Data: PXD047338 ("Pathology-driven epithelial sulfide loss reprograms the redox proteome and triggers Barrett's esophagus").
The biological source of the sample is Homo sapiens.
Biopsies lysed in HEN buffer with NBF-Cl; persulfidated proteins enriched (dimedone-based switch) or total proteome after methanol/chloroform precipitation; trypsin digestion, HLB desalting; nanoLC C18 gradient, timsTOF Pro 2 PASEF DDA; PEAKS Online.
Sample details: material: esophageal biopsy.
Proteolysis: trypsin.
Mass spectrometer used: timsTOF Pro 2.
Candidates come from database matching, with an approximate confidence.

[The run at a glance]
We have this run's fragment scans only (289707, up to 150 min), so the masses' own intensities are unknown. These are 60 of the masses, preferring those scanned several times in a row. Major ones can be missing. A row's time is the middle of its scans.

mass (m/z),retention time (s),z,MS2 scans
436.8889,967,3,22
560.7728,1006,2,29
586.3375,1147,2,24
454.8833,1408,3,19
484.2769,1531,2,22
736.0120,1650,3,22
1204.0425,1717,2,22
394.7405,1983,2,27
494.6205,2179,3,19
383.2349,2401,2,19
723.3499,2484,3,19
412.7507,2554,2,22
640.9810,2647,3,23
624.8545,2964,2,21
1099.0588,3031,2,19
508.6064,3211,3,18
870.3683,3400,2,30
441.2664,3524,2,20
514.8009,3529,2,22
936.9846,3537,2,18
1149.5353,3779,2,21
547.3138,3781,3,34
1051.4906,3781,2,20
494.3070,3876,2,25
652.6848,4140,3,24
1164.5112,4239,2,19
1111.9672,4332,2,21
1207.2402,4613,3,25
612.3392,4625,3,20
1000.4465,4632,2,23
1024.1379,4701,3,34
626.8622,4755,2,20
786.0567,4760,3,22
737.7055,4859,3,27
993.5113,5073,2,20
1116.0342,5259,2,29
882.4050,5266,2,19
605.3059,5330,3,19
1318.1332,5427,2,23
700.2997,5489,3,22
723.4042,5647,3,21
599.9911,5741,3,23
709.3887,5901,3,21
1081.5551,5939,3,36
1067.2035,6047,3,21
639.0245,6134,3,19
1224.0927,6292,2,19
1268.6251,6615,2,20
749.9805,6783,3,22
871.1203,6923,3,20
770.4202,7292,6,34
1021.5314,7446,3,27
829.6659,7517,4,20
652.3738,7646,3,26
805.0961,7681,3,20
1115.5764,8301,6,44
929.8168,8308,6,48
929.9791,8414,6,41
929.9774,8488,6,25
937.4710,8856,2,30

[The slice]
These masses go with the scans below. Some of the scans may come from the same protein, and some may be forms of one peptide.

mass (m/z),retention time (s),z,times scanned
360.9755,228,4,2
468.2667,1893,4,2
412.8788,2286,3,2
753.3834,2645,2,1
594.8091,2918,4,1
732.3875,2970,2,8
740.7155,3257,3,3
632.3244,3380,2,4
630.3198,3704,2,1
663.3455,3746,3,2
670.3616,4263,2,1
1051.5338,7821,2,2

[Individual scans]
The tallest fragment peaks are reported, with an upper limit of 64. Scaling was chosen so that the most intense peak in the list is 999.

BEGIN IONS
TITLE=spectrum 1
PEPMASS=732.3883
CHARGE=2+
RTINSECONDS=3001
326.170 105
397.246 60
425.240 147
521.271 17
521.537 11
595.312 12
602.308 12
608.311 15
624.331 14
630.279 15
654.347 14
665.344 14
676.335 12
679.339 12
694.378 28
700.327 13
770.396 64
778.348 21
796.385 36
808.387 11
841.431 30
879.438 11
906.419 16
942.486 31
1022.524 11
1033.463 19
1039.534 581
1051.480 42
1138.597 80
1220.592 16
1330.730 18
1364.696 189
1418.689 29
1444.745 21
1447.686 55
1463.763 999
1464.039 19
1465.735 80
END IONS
Rank 1: VPEVPTAPATDAAPK
ID confidence: 99%
From: Septin-9 (SEPTIN9, Q9UHD8)
Fragment annotation:
1463.763,p
1039.534,y11
1364.696,y14
425.240,b4
326.170,b3
1138.597,y12
770.396,y8
942.486,y10
841.431,y9
694.378,b7
1220.592,b13
602.308,y6
1022.524,y11-NH3

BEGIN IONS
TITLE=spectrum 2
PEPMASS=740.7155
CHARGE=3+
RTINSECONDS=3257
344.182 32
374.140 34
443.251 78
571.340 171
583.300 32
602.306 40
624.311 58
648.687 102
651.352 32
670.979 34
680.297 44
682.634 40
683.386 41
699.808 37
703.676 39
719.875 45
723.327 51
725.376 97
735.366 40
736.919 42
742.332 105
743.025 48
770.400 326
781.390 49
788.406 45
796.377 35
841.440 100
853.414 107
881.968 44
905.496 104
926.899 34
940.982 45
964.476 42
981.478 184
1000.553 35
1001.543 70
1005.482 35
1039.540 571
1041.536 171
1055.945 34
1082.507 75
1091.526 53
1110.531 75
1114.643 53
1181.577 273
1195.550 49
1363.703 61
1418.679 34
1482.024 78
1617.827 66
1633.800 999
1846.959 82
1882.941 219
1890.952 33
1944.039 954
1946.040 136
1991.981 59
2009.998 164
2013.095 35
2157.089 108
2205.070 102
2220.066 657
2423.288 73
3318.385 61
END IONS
Compared with scan 1, the neutral mass is about 756.36 Da heavier. The peaks in common include scan 1's y6, y8, y9 and y11. Moved by the same mass: that scan's b4 to 1181.577 (b11 here).
Rank 1: M(ox)EPPASKVPEVPTAPATDAAPK
ID confidence: 90%
From: Septin-9 (SEPTIN9, Q9UHD8)
Fragment annotation:
1944.039,y20
1039.540,y11
770.400,y8
1181.577,b11
2009.998,b21-CH4SO
648.687,y20+++
841.440,y9
1846.959,y19
1082.507,b10
602.306,y6
374.140,b3

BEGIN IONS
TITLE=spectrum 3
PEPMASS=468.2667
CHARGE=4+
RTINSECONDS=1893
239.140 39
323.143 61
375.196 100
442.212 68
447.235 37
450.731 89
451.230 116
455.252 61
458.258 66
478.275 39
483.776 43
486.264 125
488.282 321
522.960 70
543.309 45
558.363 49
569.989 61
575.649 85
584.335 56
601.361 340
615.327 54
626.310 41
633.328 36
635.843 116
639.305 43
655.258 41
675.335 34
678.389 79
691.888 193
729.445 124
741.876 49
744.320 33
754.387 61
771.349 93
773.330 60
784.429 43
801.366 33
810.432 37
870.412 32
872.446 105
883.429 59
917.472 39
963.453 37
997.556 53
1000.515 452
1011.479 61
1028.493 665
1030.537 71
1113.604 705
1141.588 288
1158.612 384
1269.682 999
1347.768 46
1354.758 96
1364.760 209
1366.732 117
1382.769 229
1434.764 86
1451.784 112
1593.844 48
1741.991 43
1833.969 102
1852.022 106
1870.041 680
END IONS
Rank 1: (ac)-M(ox)ALKLIHKEFLELAR
ID confidence: 60%
From: Putative ubiquitin-conjugating enzyme E2 D2-like protein (UBE2DNL, Q8IWF7), if the peptide is right
Fragment annotation:
1269.682,b10
1870.041,p
601.361,y5
488.282,y4
1382.769,b11
1364.760,b11-H2O
691.888,b11++
584.335,y5-NH3

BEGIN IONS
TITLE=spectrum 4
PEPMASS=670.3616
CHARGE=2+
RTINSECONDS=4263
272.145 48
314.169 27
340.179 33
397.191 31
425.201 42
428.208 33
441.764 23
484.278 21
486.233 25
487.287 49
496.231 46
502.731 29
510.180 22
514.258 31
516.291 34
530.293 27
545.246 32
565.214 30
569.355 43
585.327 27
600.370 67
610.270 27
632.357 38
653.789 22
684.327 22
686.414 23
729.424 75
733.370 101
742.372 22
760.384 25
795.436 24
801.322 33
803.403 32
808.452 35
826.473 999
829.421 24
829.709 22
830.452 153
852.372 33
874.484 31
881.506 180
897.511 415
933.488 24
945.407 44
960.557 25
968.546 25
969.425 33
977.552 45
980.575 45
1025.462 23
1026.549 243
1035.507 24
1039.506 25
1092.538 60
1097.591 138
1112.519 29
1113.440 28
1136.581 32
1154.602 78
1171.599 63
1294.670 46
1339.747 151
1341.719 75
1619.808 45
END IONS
Rank 1: EIAEAPELGAALR
ID confidence: 90%
From: Bcl-2/adenovirus E1B 19 kDa-interacting protein 2-like protein (BNIPL, Q7Z465)
Fragment annotation:
826.473,y8
897.511,y9
1026.549,y10
1097.591,y11
729.424,y7
425.201,b4-H2O
314.169,b3

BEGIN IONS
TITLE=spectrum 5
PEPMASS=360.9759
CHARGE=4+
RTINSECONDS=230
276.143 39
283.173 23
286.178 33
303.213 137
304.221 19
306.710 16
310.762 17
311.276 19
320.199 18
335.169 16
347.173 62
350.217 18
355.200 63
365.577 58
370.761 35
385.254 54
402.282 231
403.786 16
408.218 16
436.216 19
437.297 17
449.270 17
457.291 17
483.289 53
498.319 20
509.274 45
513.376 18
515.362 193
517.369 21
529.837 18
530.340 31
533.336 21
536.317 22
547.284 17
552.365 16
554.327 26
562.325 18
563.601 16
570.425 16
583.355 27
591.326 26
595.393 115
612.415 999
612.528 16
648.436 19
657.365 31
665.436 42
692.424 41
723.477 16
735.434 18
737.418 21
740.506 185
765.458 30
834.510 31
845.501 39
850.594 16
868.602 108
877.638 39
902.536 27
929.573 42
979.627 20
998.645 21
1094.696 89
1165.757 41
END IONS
Rank 1: unknown

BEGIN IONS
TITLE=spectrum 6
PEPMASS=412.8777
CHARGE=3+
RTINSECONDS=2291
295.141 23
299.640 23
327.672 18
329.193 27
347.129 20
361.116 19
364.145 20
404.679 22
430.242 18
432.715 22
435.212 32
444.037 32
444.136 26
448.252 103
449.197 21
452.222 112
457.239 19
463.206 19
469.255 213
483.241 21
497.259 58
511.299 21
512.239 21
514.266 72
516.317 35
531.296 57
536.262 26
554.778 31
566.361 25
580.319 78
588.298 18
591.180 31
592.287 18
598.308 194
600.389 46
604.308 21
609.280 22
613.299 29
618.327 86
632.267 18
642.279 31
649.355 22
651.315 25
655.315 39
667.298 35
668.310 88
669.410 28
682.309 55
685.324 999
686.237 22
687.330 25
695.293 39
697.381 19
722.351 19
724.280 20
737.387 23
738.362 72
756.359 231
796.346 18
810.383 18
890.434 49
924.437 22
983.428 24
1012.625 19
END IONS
Rank 1: KAQESHFHPR
ID confidence: 55%
From: Cyclin-O (CCNO, P22674), if the peptide is right
Fragment annotation:
554.778,y9++
483.241,b8++
457.239,b4
810.383,b7-H2O

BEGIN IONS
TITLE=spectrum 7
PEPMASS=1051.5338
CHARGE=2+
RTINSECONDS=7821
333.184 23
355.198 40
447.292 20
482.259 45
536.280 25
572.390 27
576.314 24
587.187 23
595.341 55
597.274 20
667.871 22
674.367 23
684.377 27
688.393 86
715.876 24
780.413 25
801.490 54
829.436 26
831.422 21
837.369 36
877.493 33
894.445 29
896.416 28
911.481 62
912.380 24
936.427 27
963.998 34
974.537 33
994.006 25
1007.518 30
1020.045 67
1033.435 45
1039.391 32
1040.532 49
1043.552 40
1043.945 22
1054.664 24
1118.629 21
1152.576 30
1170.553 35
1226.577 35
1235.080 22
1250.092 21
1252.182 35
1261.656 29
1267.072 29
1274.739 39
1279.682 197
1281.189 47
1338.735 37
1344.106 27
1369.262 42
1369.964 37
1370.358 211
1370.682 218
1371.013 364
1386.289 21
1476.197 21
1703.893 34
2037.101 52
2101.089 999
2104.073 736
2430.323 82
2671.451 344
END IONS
Rank 1: unidentified

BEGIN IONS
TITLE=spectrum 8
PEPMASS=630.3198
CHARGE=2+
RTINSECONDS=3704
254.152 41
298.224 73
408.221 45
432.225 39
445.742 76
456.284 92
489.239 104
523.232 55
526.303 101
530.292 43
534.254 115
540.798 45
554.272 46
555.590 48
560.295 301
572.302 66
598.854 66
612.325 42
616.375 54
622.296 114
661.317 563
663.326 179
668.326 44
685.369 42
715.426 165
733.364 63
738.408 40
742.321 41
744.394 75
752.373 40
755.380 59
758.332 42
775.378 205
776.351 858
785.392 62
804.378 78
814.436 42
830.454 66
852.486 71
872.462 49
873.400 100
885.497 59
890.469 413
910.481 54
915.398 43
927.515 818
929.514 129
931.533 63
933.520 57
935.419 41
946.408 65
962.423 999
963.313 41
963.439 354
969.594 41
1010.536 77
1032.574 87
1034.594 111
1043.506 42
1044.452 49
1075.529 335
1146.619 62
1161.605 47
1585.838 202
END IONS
Rank 1: LAIWDTAGQER
ID confidence: 99%
From: Ras-related protein Rab-18 (RAB18, Q9NP72) (or a close relative)
Fragment annotation:
962.423,y8
776.351,y7
661.317,y6
1075.529,y9
489.239,y4
758.332,y7-H2O
432.225,y3

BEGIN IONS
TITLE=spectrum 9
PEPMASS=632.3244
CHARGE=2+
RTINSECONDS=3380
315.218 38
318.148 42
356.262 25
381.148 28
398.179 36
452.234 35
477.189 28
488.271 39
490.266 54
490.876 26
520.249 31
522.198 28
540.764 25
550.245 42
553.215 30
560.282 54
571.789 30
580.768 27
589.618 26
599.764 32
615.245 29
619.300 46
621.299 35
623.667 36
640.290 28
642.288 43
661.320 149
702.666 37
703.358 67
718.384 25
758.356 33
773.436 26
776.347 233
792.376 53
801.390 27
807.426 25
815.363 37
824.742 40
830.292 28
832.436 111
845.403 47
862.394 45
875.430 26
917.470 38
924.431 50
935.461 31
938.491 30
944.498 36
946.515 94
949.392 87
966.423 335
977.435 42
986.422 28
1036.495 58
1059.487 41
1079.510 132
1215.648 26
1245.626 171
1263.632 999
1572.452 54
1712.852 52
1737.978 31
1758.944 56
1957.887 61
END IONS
Against scan 8, the neutral mass is about 4.01 Da heavier. Shared peaks include scan 8's y6 and y7. Moved by the same mass: scan 8's y8 to 966.423.
Rank 1: LAIW(kyn)DTAGQER
ID confidence: 90%
From: Ras-related protein Rab-18 (RAB18, Q9NP72) (or a close relative)
Fragment annotation:
1263.632,p
966.423,y8
776.347,y7
661.320,y6
1079.510,y9
832.436,b8
949.392,y8-NH3
560.282,y5
758.356,y7-H2O

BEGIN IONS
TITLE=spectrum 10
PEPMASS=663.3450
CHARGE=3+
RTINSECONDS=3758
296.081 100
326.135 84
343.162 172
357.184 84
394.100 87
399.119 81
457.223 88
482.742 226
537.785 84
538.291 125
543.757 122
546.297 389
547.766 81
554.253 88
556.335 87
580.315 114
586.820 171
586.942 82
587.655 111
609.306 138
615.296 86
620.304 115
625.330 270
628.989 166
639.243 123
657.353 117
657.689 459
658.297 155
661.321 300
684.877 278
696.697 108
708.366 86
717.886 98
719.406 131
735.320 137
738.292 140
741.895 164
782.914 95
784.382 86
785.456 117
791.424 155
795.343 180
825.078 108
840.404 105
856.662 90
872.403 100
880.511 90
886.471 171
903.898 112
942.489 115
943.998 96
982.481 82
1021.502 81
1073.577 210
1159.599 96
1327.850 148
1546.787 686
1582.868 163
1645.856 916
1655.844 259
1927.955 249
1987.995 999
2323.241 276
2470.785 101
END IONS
Rank 1: NDIVNM(ox)LVGNKIDKENR
ID confidence: 90%
From: Ras-related protein Rab-18 (RAB18, Q9NP72)
Fragment annotation:
1645.856,y14
1546.787,y13
546.297,y4
661.321,y5
625.330,y16+++
1073.577,y9
343.162,b3
586.820,y10++
657.353,p-H2O+++
708.366,y12-NH3++
326.135,b3-NH3

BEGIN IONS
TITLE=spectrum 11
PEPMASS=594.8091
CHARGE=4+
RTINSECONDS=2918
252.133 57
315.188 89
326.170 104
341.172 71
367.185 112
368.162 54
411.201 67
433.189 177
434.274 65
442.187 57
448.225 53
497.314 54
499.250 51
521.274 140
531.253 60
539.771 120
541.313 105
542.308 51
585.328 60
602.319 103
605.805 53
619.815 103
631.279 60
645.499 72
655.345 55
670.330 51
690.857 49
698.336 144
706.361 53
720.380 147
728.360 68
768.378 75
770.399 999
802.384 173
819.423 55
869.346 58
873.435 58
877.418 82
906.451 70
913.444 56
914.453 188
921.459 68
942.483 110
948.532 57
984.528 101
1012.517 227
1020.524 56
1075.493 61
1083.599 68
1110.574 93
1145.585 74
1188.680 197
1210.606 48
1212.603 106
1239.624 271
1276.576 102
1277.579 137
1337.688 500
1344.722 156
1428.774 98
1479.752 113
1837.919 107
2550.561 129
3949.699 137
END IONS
Compared with scan 2, this peptide measures about 156.08 Da heavier. The peaks in common include that scan's y6 and y8. Moved by the same mass: that scan's b11 to 1337.688 (b12 here).
Rank 1: RM(ox)EPPASKVPEVPTAPATDAAPK
ID confidence: 90%
From: Septin-9 (SEPTIN9, Q9UHD8)
Fragment annotation:
770.399,y8
1337.688,b12
1012.517,b9
433.189,b3
698.336,b6
942.483,y10
326.170,internal VPE
619.815,b11++
602.319,y6
984.528,a9
1110.574,y22++
948.532,b9-CH4SO
913.444,b8
655.345,y7-H2O
448.225,b8-H2O++
670.330,a6

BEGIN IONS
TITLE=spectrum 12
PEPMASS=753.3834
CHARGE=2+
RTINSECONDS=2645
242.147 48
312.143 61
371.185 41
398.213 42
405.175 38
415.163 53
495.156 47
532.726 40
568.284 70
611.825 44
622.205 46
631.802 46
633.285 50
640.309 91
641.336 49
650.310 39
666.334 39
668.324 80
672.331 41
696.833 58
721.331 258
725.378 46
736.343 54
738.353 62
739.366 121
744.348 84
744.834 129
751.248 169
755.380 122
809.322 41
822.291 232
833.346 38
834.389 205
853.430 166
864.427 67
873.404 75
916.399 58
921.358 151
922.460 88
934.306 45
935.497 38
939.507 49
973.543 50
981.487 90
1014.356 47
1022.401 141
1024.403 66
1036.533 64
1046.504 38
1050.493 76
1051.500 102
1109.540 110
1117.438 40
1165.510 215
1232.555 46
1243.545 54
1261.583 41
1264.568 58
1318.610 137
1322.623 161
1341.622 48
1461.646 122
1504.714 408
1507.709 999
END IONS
Rank 1: no reliable match

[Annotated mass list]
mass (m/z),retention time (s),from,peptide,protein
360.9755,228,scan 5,unknown,-
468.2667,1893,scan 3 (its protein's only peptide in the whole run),(ac)-M(ox)ALKLIHKEFLELAR (uncertain),"UBE2DNL, if the peptide is right (rests on one peptide)"
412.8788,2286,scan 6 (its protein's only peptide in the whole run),KAQESHFHPR (uncertain),"CCNO, if the peptide is right (rests on one peptide)"
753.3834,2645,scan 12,unknown,-
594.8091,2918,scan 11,RM(ox)EPPASKVPEVPTAPATDAAPK,SEPTIN9
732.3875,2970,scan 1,VPEVPTAPATDAAPK,SEPTIN9
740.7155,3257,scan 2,M(ox)EPPASKVPEVPTAPATDAAPK,SEPTIN9
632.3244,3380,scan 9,LAIW(kyn)DTAGQER,RAB18 (or a close relative)
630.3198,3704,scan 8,LAIWDTAGQER,RAB18 (or a close relative)
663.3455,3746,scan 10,NDIVNM(ox)LVGNKIDKENR,RAB18
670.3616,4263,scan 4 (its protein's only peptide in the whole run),EIAEAPELGAALR,BNIPL (rests on one peptide)
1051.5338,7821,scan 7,unknown,-

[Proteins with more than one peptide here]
- Scans 1, 2 and 11: 3 peptides of Septin-9 (SEPTIN9, Q9UHD8). These scans cover residues 164-186 of its 586 residues.
- Scans 8, 9 and 10: 2 peptides of Ras-related protein Rab-18 (RAB18, Q9NP72). These scans cover residues 59-69 and 113-129 of its 206 residues. 1 of the peptides could also come from a close relative.